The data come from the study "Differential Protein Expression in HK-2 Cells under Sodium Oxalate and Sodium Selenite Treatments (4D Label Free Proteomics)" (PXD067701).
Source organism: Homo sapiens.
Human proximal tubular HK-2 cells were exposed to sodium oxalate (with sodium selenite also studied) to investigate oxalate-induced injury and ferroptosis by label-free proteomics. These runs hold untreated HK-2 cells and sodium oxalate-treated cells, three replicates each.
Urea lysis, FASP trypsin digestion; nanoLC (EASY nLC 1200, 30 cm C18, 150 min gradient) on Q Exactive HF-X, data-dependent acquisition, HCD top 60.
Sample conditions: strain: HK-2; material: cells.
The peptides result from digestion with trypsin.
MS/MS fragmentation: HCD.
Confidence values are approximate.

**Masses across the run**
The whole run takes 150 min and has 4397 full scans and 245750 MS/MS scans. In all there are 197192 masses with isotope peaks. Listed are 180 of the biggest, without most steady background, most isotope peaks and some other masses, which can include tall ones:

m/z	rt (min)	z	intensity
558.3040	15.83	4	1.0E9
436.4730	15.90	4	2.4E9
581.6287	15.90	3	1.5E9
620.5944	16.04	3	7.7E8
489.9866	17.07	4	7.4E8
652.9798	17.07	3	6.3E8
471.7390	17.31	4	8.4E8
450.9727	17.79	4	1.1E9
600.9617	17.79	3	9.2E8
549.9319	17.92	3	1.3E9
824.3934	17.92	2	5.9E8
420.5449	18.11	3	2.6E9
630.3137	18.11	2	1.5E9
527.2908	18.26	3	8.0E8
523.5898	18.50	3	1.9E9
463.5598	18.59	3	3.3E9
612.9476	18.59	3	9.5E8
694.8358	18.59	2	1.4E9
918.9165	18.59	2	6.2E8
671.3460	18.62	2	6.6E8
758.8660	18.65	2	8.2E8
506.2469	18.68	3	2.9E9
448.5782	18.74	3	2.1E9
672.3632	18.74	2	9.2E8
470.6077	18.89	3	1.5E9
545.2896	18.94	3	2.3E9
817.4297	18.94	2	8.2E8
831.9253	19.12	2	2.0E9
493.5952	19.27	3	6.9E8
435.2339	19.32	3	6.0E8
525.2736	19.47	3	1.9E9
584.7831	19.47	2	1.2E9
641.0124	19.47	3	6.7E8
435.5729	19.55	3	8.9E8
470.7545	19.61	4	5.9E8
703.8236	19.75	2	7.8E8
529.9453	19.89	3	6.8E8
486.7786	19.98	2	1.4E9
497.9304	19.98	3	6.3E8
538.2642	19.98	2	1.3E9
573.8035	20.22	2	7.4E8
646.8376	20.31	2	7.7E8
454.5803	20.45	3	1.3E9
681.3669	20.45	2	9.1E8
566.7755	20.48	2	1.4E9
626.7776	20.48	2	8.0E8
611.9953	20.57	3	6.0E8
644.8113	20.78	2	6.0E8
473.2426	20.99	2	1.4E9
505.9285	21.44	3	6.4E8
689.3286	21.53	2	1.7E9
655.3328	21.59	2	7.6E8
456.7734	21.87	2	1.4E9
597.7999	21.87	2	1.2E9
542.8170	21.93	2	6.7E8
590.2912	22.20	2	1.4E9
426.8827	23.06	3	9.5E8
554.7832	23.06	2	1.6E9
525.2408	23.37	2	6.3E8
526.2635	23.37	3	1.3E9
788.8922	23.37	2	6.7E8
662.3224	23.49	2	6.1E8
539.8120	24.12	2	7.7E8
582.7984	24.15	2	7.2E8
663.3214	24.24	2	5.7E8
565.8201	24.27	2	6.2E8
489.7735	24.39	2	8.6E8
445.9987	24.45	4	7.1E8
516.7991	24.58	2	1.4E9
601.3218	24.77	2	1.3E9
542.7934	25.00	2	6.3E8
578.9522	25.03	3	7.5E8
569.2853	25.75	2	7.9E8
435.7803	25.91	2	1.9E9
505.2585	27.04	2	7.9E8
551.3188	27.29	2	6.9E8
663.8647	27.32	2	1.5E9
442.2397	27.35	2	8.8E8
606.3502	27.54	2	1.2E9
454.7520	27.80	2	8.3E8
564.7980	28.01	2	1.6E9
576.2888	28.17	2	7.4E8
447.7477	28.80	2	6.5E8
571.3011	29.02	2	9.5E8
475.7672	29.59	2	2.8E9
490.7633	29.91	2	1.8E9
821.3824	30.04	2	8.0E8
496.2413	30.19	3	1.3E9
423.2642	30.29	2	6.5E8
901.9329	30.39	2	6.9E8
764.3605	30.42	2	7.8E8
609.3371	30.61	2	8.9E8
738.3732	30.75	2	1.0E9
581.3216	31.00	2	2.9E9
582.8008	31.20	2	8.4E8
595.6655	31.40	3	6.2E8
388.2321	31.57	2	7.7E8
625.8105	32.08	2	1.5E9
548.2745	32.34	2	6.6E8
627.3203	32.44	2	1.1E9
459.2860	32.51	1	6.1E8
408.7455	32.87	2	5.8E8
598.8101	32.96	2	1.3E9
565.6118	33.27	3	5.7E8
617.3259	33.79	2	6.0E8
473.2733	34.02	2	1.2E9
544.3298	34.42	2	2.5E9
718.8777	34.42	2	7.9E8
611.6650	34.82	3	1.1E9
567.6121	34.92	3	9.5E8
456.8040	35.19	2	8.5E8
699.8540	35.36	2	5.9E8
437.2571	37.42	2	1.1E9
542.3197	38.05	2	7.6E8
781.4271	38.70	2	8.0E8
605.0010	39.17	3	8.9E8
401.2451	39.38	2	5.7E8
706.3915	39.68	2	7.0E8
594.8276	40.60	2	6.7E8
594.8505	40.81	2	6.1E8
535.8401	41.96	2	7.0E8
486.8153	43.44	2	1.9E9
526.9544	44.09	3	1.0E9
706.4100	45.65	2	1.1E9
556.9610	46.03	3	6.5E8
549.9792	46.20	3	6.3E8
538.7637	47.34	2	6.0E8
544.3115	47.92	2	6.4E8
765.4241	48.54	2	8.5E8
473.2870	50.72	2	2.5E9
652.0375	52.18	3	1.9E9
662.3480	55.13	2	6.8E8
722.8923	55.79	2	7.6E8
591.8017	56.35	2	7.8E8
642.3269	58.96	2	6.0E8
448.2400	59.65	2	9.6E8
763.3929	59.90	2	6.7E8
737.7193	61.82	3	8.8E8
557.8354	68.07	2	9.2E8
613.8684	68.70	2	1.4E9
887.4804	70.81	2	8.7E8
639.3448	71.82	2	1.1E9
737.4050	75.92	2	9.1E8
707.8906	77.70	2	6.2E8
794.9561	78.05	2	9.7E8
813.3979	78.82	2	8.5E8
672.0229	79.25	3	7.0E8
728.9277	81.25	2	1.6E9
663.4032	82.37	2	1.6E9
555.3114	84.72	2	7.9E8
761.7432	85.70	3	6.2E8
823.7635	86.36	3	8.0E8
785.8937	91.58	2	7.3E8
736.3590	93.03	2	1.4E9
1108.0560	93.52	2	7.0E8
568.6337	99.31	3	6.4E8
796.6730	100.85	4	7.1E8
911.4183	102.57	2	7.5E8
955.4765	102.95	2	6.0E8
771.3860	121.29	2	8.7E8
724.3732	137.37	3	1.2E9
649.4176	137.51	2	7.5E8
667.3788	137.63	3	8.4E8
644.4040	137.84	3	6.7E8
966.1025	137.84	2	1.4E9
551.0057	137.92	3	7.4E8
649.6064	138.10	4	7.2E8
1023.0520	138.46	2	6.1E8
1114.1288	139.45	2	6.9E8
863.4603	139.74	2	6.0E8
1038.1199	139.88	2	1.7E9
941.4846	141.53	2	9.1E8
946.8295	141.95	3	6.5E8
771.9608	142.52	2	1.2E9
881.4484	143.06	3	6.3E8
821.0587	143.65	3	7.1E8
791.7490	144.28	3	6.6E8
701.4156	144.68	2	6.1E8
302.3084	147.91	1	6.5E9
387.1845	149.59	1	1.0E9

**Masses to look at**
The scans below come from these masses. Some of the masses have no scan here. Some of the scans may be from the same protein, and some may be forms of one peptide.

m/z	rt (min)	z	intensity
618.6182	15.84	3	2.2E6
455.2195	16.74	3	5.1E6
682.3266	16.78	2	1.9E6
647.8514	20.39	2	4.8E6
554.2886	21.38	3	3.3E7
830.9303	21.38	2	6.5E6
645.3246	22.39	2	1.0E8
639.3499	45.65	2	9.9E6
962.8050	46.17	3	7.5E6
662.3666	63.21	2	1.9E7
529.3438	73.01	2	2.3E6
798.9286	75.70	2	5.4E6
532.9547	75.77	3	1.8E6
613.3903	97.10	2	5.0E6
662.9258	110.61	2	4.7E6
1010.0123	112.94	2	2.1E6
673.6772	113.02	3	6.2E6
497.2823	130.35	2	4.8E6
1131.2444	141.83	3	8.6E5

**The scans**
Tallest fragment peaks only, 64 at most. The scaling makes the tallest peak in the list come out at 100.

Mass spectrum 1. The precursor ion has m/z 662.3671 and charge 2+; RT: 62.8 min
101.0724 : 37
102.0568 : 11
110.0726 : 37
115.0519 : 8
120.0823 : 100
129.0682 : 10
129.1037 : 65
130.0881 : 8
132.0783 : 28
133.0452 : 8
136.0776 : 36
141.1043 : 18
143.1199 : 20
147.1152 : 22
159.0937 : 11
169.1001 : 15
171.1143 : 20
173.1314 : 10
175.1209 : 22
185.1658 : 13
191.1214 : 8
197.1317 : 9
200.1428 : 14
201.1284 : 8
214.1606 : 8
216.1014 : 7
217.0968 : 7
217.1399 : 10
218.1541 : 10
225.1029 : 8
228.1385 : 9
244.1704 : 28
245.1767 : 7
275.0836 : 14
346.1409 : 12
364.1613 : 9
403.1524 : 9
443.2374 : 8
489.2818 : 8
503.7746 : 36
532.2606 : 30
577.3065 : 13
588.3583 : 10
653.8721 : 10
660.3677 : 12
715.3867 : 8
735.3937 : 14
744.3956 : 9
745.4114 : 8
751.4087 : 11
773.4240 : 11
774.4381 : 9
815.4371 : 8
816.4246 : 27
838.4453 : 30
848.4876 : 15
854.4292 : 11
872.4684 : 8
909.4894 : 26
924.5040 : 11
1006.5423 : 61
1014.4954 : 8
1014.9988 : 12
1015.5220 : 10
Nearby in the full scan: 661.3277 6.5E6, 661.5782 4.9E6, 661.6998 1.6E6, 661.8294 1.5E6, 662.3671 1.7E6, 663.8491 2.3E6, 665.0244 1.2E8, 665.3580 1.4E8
Fragment annotation:
* 101.0724 = Q immonium
* 120.0823 = F immonium
* 136.0776 = Y immonium
* 143.1199 = a2
* 171.1143 = b2
* 175.1209 = y1
* 489.2818 = y4
* 503.7746 = y9 2+
* 577.3065 = y10 2+
* 588.3583 = y5
* 751.4087 = y6
* 838.4453 = y7
* 909.4894 = y8
* 1006.5423 = y9
Candidate: GIFPASYVQVSR (prob. 99%)
Source protein: Vinexin (SORBS3, O60504)

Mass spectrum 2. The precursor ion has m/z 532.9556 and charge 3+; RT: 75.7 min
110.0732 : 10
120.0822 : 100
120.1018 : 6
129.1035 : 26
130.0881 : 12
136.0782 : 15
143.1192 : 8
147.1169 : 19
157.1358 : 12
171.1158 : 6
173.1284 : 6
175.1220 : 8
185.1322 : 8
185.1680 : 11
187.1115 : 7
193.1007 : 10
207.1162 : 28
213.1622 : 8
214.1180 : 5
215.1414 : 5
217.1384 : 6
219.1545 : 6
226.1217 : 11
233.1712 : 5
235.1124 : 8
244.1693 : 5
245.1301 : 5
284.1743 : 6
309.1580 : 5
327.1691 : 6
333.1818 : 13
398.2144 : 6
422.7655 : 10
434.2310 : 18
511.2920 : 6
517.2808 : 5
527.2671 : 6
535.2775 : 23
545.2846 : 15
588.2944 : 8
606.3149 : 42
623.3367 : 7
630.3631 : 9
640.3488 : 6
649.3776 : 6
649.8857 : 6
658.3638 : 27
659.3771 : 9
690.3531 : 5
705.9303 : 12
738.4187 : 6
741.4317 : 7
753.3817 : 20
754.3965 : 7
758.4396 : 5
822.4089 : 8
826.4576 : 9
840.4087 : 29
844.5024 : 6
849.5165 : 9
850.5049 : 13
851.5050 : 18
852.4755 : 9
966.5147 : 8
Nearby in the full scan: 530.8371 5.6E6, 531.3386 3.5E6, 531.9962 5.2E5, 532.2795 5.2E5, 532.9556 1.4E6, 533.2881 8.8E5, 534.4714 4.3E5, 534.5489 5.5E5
Fragment annotation:
* 120.0822 = F immonium
* 129.1035 = y1-H2O
* 130.0881 = y1-NH3
* 147.1169 = y1
* 157.1358 = internal AL-CO
* 185.1322 = internal AL
* 185.1680 = internal LV-CO
* 187.1115 = internal VS
* 213.1622 = internal LV
* 217.1384 = a2
* 226.1217 = internal PQ
* 245.1301 = b2
* 309.1580 = internal PQT-H2O
* 327.1691 = internal PQT
* 333.1818 = y3
* 434.2310 = y4
* 511.2920 = internal PQTAL
* 517.2808 = a5
* 527.2671 = precursor-NH3 3+
* 535.2775 = y5
* 545.2846 = b5
* 588.2944 = y6-H2O
* 606.3149 = y6
* 630.3631 = a6
* 640.3488 = b6-H2O
* 658.3638 = b6
* 753.3817 = y7
* 822.4089 = y8-H2O
* 826.4576 = b8-H2O
* 840.4087 = y8
Candidate: FPQTALVSFATTGEK (prob. 99%)
Source protein: ER membrane protein complex subunit 1 (EMC1, Q8N766)

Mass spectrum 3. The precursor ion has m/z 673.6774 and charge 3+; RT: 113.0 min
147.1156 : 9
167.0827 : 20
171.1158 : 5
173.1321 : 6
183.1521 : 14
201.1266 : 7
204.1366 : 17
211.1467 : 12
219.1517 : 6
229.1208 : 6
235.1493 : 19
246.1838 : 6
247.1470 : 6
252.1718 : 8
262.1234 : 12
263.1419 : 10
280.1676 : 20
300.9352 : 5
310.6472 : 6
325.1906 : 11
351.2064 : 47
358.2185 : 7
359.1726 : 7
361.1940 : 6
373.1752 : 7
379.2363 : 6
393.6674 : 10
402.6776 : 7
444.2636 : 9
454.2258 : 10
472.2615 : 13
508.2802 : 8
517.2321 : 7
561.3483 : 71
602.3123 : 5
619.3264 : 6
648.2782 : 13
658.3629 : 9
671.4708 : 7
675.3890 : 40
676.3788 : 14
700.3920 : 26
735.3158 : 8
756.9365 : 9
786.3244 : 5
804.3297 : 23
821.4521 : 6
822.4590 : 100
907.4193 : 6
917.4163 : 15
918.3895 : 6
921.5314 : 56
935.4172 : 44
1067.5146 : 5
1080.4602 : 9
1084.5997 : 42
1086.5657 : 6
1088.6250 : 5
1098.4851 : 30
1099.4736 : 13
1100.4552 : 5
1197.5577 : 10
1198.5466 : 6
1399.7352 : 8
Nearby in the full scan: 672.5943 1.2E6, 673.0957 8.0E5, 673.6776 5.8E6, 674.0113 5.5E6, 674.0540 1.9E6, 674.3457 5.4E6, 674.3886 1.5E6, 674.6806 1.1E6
Fragment annotation:
* 147.1156 = y1
* 173.1321 = internal SL-CO
* 183.1521 = internal PI-CO
* 201.1266 = internal SL
* 204.1366 = y2
* 211.1467 = internal PI
* 219.1517 = internal VF-CO
* 247.1470 = internal VF
* 262.1234 = internal FN
* 263.1419 = internal YV
* 325.1906 = internal NPI
* 351.2064 = y3
* 358.2185 = internal PIF
* 359.1726 = internal FNP
* 361.1940 = internal VFN
* 373.1752 = b3
* 472.2615 = internal FNPI
* 517.2321 = b5
* 561.3483 = y5
* 648.2782 = b6
* 658.3629 = y6-NH3
* 675.3890 = y6
* 735.3158 = b7
* 804.3297 = b8-H2O
* 822.4590 = y7
* 917.4163 = b9-H2O
* 918.3895 = b9-NH3
* 921.5314 = y8
* 935.4172 = b9
* 1084.5997 = y9
* 1098.4851 = b10
* 1197.5577 = b11
Candidate: DKESGMSSLYVFNPIFGK (prob. 99%)
Source protein: ER membrane protein complex subunit 1 (EMC1, Q8N766)

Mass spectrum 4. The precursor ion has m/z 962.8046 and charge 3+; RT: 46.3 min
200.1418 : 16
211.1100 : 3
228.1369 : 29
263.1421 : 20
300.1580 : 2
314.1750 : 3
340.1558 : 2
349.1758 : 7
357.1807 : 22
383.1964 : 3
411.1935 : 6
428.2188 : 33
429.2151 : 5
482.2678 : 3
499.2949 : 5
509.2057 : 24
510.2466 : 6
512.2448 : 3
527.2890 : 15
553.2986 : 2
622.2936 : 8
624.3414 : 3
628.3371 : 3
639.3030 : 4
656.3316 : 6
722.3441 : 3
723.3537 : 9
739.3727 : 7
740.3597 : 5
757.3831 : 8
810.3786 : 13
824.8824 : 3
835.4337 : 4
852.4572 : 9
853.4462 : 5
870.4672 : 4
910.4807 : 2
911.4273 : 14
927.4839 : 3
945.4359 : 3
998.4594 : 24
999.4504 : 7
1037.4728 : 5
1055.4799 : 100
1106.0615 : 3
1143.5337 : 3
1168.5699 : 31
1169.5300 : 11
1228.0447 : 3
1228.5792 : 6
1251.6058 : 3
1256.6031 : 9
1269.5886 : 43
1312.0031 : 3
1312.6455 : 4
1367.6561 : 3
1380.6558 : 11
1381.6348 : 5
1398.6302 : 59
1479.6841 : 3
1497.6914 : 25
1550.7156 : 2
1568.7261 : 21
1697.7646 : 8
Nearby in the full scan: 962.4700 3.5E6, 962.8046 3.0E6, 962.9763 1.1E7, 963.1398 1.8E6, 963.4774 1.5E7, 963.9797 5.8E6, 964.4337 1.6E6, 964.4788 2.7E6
Fragment annotation:
* 510.2466 = y8 2+
* 1380.6558 = y11
Candidate: FLMPTSSELNSGQNFLTQWMTNPSR (prob. 60%)
Source protein: Centrosomal P4.1-associated protein (CPAP, Q9HC77), if the peptide is right

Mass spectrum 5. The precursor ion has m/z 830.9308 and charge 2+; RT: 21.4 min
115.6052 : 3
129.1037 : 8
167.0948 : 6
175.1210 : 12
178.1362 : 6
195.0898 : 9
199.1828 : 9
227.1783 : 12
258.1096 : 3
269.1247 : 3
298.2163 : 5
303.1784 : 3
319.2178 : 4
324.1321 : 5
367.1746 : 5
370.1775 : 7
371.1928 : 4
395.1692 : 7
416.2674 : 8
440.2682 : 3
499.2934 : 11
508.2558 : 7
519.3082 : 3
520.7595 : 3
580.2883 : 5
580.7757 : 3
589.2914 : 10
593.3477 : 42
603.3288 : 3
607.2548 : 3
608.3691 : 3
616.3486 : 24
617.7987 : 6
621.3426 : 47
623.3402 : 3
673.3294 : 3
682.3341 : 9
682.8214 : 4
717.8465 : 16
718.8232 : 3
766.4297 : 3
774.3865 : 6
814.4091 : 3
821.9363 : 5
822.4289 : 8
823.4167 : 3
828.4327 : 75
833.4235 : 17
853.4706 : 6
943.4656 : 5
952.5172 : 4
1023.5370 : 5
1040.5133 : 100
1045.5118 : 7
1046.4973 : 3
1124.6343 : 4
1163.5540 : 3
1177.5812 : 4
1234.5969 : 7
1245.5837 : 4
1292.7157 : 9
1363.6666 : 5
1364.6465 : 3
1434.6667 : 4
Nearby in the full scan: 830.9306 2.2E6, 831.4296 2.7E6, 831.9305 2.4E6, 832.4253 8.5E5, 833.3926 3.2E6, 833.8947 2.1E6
Fragment annotation:
* 167.0948 = internal GH-CO
* 175.1210 = y1
* 195.0898 = internal GH
* 199.1828 = a2
* 227.1783 = b2
* 258.1096 = internal AEG
* 298.2163 = b3
* 303.1784 = y2
* 324.1321 = internal EGH
* 395.1692 = internal AEGH
* 416.2674 = y3
* 520.7595 = y9 2+
* 580.2883 = y10-H2O 2+
* 580.7757 = y10-NH3 2+
* 589.2914 = y10 2+
* 593.3477 = a6
* 603.3288 = b6-H2O
* 616.3486 = y5
* 617.7987 = y11 2+
* 621.3426 = b6
* 717.8465 = y13 2+
* 774.3865 = y14 2+
* 828.4327 = y7
* 833.4235 = b8
* 943.4656 = y8
* 1040.5133 = y9
* 1045.5118 = b10
* 1177.5812 = y10
* 1234.5969 = y11
* 1245.5837 = b12
* 1434.6667 = y13
Candidate: LLAEGHPDPDAELQR (prob. 99%)
Source protein: RNA-binding protein 25 (RBM25, P49756)

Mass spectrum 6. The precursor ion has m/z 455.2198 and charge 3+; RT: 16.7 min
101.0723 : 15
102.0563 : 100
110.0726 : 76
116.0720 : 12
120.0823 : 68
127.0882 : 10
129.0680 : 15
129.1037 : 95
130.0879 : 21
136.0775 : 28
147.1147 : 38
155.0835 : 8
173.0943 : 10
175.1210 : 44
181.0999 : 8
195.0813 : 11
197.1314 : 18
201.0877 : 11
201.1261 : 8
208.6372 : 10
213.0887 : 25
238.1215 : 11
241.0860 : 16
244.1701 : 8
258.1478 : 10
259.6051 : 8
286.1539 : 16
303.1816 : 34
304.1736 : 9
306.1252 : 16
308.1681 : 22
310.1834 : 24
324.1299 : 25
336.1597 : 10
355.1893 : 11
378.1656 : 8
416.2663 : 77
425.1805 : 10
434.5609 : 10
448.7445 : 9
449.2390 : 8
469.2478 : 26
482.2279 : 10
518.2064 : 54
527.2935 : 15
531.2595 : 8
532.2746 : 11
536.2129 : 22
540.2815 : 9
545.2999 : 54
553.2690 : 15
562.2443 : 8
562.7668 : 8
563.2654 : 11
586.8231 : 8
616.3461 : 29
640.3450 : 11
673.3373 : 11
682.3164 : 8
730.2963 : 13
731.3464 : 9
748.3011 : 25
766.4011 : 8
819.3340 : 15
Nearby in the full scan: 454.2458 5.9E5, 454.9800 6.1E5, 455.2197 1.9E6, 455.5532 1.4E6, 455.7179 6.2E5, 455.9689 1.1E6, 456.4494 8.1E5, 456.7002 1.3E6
Compared with scan 5, the neutral mass is about 297.21 Da lighter. Recurring here: that scan's y1, y2, y3 and y5. Moved by the same mass: that scan's b6 to 324.1299 (b3 here), b8 to 536.2129 (b5 here), b10 to 748.3011 (b7 here).
Fragment annotation:
* 101.0723 = Q immonium
* 102.0563 = a1
* 110.0726 = H immonium
* 173.0943 = internal AE-CO
* 175.1210 = y1
* 201.0877 = internal AE
* 208.6372 = y3 2+
* 213.0887 = internal PD
* 259.6051 = b5-H2O 2+
* 286.1539 = y2-NH3
* 303.1816 = y2
* 306.1252 = b3-H2O
* 324.1299 = b3
* 416.2663 = y3
* 518.2064 = b5-H2O
* 527.2935 = y4-H2O
* 536.2129 = b5
* 545.2999 = y4
* 616.3461 = y5
* 730.2963 = b7-H2O
* 748.3011 = b7
* 819.3340 = b8
Candidate: EGHPDPDAELQR (prob. 99%)
Source protein: RNA-binding protein 25 (RBM25, P49756)

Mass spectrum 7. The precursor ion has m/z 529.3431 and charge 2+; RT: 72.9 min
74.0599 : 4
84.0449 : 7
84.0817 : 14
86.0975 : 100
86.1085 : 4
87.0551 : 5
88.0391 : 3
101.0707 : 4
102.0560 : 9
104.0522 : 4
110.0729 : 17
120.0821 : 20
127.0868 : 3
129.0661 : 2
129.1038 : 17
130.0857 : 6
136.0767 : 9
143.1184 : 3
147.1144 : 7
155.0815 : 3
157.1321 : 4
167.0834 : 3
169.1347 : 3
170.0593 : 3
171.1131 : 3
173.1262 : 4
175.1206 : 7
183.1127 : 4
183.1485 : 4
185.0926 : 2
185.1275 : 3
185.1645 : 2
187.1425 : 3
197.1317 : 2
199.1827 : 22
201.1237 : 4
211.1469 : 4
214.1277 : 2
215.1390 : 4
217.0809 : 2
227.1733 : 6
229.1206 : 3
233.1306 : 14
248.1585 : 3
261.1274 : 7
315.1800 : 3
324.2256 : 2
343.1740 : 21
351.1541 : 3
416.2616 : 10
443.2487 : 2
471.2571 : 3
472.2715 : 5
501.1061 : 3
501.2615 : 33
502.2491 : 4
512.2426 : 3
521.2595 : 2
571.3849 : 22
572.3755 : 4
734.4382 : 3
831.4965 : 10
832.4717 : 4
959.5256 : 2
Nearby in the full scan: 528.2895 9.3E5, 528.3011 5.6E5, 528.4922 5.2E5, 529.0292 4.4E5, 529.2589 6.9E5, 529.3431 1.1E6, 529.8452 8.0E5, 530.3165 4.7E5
Fragment annotation:
* 74.0599 = T immonium
* 86.0975 = L/I immonium
* 130.0857 = y1-NH3
* 136.0767 = Y immonium
* 227.1733 = b2
* 248.1585 = y2
* 324.2256 = b3
* 471.2571 = internal IPYP
* 734.4382 = y6
* 831.4965 = y7
Candidate: LIPYPLITK (prob. 75%)
Source protein: RNA-binding protein 25 (RBM25, P49756), if the peptide is right

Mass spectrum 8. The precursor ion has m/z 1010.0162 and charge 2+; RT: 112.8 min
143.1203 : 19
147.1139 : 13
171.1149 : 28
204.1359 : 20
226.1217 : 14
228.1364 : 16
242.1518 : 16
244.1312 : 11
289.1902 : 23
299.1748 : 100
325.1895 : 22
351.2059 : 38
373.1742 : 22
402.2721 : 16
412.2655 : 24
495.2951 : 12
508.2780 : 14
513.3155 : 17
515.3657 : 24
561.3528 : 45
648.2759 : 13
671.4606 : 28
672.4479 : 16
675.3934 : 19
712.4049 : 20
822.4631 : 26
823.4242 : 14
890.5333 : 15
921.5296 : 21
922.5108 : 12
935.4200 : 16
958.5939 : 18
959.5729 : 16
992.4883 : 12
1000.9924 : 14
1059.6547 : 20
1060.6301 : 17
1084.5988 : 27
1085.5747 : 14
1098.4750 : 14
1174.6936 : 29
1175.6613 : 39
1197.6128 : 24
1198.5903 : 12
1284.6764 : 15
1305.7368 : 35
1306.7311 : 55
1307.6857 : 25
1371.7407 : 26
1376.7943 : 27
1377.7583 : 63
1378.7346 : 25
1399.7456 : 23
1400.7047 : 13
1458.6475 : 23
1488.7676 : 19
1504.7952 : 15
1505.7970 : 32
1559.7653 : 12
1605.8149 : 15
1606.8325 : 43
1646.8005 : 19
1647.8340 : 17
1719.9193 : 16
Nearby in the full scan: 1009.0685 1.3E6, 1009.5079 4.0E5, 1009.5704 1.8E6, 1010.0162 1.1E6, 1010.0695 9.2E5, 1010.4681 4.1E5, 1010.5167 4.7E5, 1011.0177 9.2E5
The same neutral mass as scan 3, in a different charge state and at about the same time. Recurring here: that scan's y1, y2, y3, y5, y6, y7, y8 and y9.
Fragment annotation:
* 147.1139 = y1
* 204.1359 = y2
* 226.1217 = b2-H2O
* 244.1312 = b2
* 325.1895 = internal NPI
* 351.2059 = y3
* 373.1742 = b3
* 561.3528 = y5
* 648.2759 = b6
* 675.3934 = y6
* 822.4631 = y7
* 921.5296 = y8
* 935.4200 = b9
* 1000.9924 = precursor-H2O 2+
* 1084.5988 = y9
* 1098.4750 = b10
* 1284.6764 = y11
* 1371.7407 = y12
* 1458.6475 = b13
* 1559.7653 = y14
* 1646.8005 = y15
Candidate: DKESGMSSLYVFNPIFGK (prob. 99%)
Source protein: ER membrane protein complex subunit 1 (EMC1, Q8N766)

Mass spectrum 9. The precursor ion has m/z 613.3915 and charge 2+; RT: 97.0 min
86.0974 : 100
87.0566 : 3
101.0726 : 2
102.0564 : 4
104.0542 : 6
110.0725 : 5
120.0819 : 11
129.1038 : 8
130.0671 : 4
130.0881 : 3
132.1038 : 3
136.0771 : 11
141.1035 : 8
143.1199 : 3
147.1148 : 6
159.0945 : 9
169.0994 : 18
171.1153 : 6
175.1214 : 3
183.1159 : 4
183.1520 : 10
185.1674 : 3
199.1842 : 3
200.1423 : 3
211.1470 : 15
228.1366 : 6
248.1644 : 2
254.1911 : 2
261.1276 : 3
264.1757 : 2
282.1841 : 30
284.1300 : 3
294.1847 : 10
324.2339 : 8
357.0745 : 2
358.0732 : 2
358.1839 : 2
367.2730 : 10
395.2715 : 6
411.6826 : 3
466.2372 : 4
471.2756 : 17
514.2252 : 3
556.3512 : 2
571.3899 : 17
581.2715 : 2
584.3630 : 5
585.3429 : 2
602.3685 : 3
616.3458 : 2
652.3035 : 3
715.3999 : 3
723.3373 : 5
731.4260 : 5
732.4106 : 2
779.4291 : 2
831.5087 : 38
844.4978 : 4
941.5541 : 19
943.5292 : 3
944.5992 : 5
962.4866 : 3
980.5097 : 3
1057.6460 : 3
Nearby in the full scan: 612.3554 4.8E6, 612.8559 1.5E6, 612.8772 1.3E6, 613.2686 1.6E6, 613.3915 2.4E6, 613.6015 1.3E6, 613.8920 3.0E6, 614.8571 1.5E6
Fragment annotation:
* 86.0974 = L/I immonium
* 129.1038 = y1-H2O
* 130.0881 = y1-NH3
* 136.0771 = Y immonium
* 141.1035 = a2
* 147.1148 = y1
* 169.0994 = b2
* 183.1520 = internal PL-CO
* 211.1470 = internal PL
* 248.1644 = y2
* 254.1911 = a3
* 261.1276 = internal PY
* 264.1757 = b3-H2O
* 282.1841 = b3
* 324.2339 = internal PLI
* 358.1839 = internal PYP
* 367.2730 = a4
* 395.2715 = b4
* 571.3899 = y5
* 831.5087 = y7
* 944.5992 = y8
Candidate: APLIPYPLITK (prob. 99%)
Source protein: RNA-binding protein 25 (RBM25, P49756)

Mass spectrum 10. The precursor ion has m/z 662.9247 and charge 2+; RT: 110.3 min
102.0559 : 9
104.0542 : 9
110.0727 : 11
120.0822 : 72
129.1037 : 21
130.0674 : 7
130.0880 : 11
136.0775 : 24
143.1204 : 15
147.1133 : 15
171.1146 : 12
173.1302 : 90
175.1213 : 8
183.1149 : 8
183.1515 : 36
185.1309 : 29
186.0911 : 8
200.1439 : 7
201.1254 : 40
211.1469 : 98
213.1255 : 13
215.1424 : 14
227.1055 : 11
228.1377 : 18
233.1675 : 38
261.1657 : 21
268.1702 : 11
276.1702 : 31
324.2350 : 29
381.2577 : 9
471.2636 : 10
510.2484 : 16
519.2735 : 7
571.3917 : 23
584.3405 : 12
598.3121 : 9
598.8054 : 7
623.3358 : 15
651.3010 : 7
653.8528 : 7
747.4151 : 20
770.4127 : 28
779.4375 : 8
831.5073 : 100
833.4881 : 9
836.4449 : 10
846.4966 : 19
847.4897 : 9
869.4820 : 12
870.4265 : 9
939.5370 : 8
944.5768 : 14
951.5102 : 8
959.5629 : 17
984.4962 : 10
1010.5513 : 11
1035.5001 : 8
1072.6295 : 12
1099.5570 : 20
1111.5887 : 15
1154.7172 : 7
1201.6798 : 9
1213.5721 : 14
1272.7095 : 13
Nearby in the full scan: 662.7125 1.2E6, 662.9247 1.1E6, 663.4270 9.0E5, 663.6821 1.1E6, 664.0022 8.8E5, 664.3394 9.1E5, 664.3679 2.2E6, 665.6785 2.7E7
Relative to scan 9, the neutral mass is about 99.07 Da heavier. Recurring here: scan 9's y1, y5 and y7. Shifted by that mass: that scan's b2 to 268.1702 (b3 here), b3 to 381.2577 (b4 here).
Fragment annotation:
* 129.1037 = y1-H2O
* 130.0880 = y1-NH3
* 136.0775 = Y immonium
* 143.1204 = a2
* 147.1133 = y1
* 171.1146 = b2
* 268.1702 = b3
* 381.2577 = b4
* 571.3917 = y5
* 831.5073 = y7
* 833.4881 = b8-H2O
* 944.5768 = y8
* 1154.7172 = y10
Candidate: VAPLIPYPLITK (prob. 99%)
Source protein: RNA-binding protein 25 (RBM25, P49756)

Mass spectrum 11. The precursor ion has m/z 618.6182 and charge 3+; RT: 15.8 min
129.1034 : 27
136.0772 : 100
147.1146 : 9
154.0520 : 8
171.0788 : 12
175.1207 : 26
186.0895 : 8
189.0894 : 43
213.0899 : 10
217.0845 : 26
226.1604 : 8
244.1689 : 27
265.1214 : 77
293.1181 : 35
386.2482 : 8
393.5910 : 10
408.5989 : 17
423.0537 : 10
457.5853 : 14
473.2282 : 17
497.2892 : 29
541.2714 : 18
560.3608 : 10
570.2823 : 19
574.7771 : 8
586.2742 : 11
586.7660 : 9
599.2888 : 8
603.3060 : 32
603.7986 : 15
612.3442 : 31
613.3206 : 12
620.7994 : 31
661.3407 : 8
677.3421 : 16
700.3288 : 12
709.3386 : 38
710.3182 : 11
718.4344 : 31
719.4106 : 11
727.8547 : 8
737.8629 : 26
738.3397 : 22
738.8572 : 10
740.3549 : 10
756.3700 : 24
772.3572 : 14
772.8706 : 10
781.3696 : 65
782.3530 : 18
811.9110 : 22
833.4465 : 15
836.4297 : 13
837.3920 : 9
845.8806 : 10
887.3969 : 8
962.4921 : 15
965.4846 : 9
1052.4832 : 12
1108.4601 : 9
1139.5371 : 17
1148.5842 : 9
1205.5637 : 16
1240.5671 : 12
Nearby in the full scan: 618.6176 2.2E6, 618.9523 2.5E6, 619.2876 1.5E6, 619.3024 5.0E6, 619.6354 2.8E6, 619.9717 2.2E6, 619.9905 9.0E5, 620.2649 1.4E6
Fragment annotation:
* 136.0772 = Y immonium
* 175.1207 = y1
* 265.1214 = a2
* 293.1181 = b2
* 473.2282 = y9-NH3 2+
* 560.3608 = y5
* 574.7771 = y11 2+
* 603.3060 = y12 2+
* 700.3288 = y14-H2O 2+
* 709.3386 = y14 2+
* 718.4344 = y7
* 737.8629 = y15 2+
* 772.3572 = y16-H2O 2+
* 781.3696 = y16 2+
* 833.4465 = y8
* 845.8806 = y17 2+
* 962.4921 = y9
* 1148.5842 = y11
* 1205.5637 = y12
Candidate: YESGPDGGEEDGTGSLKR (prob. 99%)
Source protein: Isoform N of Kinesin light chain 1 (KLC1, Q07866-6)

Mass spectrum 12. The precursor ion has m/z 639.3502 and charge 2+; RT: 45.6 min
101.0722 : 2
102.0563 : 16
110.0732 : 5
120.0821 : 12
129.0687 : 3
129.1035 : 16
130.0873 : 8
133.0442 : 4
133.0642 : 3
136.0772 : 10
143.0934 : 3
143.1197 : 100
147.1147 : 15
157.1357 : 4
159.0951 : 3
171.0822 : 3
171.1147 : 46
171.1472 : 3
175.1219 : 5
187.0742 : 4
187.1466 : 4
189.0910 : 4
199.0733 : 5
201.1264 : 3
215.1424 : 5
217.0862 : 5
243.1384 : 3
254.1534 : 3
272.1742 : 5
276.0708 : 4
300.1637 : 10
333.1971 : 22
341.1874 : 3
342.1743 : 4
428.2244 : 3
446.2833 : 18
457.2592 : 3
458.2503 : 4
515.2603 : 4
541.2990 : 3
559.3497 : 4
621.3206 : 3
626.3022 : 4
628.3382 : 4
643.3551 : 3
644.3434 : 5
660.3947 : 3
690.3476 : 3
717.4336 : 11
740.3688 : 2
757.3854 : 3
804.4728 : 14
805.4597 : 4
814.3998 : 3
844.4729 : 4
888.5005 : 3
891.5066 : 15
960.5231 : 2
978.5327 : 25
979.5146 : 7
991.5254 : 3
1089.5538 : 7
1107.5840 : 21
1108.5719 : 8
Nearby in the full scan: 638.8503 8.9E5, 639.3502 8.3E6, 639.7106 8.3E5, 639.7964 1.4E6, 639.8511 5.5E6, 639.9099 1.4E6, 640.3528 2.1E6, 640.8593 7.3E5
Fragment annotation:
* 102.0563 = E immonium
* 129.1035 = y1-H2O
* 130.0873 = y1-NH3
* 143.1197 = a2
* 147.1147 = y1
* 159.0951 = W immonium
* 171.1147 = b2
* 187.1466 = internal TI-CO
* 189.0910 = internal ES-CO
* 199.0733 = internal ES-H2O
* 215.1424 = internal TI
* 217.0862 = internal ES
* 243.1384 = internal IE
* 300.1637 = b3
* 333.1971 = y2
* 446.2833 = y3
* 717.4336 = y6
* 804.4728 = y7
* 814.3998 = b9-H2O
* 891.5066 = y8
* 960.5231 = y9-H2O
* 978.5327 = y9
* 1107.5840 = y10
Candidate: GIESSSGTILWK (prob. 99%)
Source protein: ER membrane protein complex subunit 1 (EMC1, Q8N766)

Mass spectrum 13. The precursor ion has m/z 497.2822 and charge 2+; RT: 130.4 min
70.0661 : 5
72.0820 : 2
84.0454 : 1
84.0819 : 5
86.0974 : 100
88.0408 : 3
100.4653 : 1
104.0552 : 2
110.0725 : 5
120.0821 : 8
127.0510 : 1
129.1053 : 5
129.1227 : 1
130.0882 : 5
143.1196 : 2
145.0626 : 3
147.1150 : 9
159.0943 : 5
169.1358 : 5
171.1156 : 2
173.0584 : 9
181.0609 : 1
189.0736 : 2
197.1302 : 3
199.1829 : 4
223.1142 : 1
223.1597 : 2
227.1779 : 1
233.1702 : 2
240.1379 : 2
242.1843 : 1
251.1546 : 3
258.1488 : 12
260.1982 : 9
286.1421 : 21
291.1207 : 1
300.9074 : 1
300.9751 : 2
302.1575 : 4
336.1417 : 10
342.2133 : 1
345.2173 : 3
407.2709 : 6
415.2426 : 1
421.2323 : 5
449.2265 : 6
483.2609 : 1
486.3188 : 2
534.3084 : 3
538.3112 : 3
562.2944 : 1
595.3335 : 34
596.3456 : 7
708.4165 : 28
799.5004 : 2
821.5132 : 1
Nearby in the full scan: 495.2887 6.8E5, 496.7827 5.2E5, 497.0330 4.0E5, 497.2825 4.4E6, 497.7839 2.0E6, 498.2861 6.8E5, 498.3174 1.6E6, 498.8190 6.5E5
Fragment annotation:
* 84.0819 = K-NH3 immonium
* 86.0974 = L/I immonium
* 88.0408 = a1
* 104.0552 = M immonium
* 120.0821 = F immonium
* 130.0882 = y1-NH3
* 143.1196 = internal GL-CO
* 145.0626 = a2
* 147.1150 = y1
* 171.1156 = internal GL
* 173.0584 = b2
* 199.1829 = internal LL-CO
* 227.1779 = internal LL
* 258.1488 = a3
* 260.1982 = y2
* 286.1421 = b3
* 302.1575 = internal LGM
* 336.1417 = internal GMF
* 407.2709 = y3
* 415.2426 = internal LLGM
* 449.2265 = internal LGMF
* 538.3112 = y4
* 595.3335 = y5
* 708.4165 = y6
* 821.5132 = y7
Candidate: DGLLGMFLK (prob. 99%)
Source protein: ER membrane protein complex subunit 1 (EMC1, Q8N766)

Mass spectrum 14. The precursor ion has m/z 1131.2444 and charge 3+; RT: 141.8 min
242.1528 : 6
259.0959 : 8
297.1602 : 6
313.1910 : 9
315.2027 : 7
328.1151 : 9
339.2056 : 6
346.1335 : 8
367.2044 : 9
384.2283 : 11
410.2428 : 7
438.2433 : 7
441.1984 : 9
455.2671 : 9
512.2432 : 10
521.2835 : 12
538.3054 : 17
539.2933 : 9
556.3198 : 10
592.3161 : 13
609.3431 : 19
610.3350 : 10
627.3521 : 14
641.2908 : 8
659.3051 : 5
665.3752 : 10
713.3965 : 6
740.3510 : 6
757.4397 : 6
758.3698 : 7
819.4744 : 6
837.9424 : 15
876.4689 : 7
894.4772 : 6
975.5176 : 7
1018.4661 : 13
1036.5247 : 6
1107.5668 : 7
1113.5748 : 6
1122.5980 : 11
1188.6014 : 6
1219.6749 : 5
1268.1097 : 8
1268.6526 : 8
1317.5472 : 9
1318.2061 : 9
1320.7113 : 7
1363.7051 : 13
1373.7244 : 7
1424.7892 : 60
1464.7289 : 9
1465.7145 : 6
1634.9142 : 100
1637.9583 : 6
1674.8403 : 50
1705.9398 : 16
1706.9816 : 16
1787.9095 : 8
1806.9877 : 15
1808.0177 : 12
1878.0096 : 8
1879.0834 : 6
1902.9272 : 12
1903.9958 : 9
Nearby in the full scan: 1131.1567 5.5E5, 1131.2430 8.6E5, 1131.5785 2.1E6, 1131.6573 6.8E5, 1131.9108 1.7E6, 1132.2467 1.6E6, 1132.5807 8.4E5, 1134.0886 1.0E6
Fragment annotation:
* 259.0959 = b2
* 315.2027 = y3-NH3
* 328.1151 = b3-H2O
* 441.1984 = b4-H2O
* 512.2432 = b5-H2O
* 740.3510 = b7-H2O
* 758.3698 = b7
* 837.9424 = y16 2+
* 894.4772 = y17 2+
* 1036.5247 = y9
* 1107.5668 = y10
* 1268.1097 = y23 2+
* 1363.7051 = y13
* 1464.7289 = y14
* 1674.8403 = y16
Candidate: EESLAEVVC[+57.0215]LEMVDLPLTGAQAELEGEFGKK (prob. 90%)
Source protein: ER membrane protein complex subunit 1 (EMC1, Q8N766)

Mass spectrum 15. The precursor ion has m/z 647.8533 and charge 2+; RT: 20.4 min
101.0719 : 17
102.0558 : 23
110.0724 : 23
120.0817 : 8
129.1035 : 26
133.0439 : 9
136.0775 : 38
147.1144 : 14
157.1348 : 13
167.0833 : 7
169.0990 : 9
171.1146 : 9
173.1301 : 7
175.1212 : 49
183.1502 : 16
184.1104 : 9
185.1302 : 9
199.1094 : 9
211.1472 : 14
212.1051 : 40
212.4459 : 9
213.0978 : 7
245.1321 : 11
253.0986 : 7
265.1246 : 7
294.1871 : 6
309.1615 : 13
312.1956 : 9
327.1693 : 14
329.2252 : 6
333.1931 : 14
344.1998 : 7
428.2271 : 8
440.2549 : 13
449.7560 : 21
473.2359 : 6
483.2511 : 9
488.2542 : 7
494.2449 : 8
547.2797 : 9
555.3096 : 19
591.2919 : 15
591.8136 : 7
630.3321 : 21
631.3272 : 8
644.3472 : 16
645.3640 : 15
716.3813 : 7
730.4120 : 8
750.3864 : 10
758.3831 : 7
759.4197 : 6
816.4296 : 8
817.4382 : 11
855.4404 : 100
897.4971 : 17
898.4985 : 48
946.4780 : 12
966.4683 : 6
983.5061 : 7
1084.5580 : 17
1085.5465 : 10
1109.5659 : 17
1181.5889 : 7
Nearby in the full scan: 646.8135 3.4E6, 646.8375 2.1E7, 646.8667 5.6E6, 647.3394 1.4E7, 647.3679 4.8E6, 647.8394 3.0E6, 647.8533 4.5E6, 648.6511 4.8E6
Fragment annotation:
* 101.0719 = Q immonium
* 175.1212 = y1
* 183.1502 = a2
* 211.1472 = b2
* 245.1321 = y2-NH3
* 294.1871 = b3-H2O
* 309.1615 = internal PNP
* 312.1956 = b3
* 327.1693 = internal PTQ
* 333.1931 = y3
* 428.2271 = y8 2+
* 440.2549 = b4
* 483.2511 = y9-H2O 2+
* 547.2797 = y5
* 591.2919 = y11 2+
* 644.3472 = y6
* 730.4120 = b7-H2O
* 758.3831 = y7
* 855.4404 = y8
* 966.4683 = y9-NH3
* 983.5061 = y9
* 1084.5580 = y10
* 1181.5889 = y11
Candidate: LPTQPNPVDASR (prob. 99%)
Source protein: ER membrane protein complex subunit 1 (EMC1, Q8N766)

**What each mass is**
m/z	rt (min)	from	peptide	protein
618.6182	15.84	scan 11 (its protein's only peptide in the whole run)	YESGPDGGEEDGTGSLKR	KLC1 (rests on one peptide)
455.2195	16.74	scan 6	EGHPDPDAELQR	RBM25
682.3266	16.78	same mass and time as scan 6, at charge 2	EGHPDPDAELQR	RBM25
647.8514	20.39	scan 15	LPTQPNPVDASR	EMC1
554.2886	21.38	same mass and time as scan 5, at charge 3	LLAEGHPDPDAELQR	RBM25
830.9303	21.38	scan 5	LLAEGHPDPDAELQR	RBM25
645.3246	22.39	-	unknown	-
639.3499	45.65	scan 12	GIESSSGTILWK	EMC1
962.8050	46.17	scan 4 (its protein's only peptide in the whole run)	FLMPTSSELNSGQNFLTQWMTNPSR (uncertain)	CPAP, if the peptide is right (rests on one peptide)
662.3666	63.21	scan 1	GIFPASYVQVSR	SORBS3
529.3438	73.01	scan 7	LIPYPLITK (uncertain)	RBM25, if the peptide is right
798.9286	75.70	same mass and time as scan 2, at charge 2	FPQTALVSFATTGEK	EMC1
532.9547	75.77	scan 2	FPQTALVSFATTGEK	EMC1
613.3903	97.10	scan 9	APLIPYPLITK	RBM25
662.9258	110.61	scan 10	VAPLIPYPLITK	RBM25
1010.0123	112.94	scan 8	DKESGMSSLYVFNPIFGK	EMC1
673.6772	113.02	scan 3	DKESGMSSLYVFNPIFGK	EMC1
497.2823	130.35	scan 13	DGLLGMFLK	EMC1
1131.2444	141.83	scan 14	EESLAEVVC[+57.0215]LEMVDLPLTGAQAELEGEFGKK	EMC1

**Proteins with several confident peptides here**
- Scans 2, 3, 8, 12, 13, 14 and 15: 6 peptides of ER membrane protein complex subunit 1 (EMC1, Q8N766). These scans cover residues 277-288, 316-330, 446-476, 478-486, 547-558 and 593-610 of its 993 residues.
- Scans 5, 6, 9 and 10: 4 peptides of RNA-binding protein 25 (RBM25, P49756). These scans cover residues 250-261 and 550-564 of its 843 residues. Scan 7 may belong here too.